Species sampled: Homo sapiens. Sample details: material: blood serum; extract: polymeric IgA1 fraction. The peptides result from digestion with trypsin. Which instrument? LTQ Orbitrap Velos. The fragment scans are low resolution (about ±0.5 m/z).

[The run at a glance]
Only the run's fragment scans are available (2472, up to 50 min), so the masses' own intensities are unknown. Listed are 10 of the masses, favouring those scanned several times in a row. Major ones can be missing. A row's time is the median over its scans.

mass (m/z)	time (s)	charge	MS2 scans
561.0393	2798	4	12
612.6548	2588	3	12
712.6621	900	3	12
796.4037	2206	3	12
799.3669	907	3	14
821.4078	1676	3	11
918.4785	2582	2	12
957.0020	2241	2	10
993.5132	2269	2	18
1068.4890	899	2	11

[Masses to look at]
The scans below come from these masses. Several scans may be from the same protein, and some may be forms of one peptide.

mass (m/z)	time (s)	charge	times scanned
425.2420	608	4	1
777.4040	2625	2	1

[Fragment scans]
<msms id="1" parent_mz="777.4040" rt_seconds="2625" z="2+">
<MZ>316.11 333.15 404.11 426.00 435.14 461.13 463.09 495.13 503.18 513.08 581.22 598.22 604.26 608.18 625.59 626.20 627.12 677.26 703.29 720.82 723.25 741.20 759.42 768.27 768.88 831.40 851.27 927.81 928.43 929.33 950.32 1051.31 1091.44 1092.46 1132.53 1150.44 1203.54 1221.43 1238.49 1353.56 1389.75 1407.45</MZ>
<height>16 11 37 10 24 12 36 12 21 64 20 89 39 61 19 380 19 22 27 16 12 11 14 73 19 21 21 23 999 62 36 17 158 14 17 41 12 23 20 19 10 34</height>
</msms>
Proposed sequence: GASTVSSSSSTKVDLK - 65% or MIPGNPSPGADLAVSK - 10%
More than one peptide fits the precursor and some of the fragments.
Source protein: Tetratricopeptide repeat protein 39B (TTC39B, Q5VTQ0), if the peptide is right
Ions assigned, assuming the first: b6 = 503.18 | b8 = 677.26 | y6 = 703.29 | prec-H2O++ = 768.27 | b10 = 851.27

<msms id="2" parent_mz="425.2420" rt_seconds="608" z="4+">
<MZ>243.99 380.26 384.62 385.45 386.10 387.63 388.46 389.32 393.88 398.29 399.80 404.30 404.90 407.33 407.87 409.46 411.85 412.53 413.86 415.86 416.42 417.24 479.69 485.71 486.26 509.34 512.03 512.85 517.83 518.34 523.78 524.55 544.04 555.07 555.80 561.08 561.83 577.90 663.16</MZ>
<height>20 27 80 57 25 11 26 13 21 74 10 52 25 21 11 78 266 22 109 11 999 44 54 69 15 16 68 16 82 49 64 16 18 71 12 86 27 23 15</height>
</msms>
Proposed sequence: EIQLKTGQEEGLKPK - 90%
Source protein: Kinesin-like protein KIF27 (KIF27, Q86VH2)
Ions assigned: y14-H2O+++ or b14+++ = 517.83

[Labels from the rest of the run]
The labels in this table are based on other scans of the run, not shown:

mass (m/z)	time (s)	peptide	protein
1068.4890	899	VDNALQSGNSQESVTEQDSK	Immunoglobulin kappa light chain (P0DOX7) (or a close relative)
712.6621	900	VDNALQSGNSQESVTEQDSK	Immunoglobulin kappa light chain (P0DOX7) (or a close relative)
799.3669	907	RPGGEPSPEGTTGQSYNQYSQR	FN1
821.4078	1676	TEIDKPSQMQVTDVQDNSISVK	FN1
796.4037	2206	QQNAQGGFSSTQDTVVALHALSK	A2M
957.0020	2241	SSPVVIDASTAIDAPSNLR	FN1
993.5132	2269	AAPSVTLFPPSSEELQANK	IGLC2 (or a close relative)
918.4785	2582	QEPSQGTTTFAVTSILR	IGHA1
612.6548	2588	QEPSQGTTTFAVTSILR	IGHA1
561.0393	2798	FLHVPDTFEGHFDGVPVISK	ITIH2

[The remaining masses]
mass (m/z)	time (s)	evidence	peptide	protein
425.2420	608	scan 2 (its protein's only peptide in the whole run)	EIQLKTGQEEGLKPK	KIF27 (rests on one peptide)
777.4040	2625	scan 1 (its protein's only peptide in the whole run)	GASTVSSSSSTKVDLK (uncertain)	TTC39B, if the peptide is right (rests on one peptide)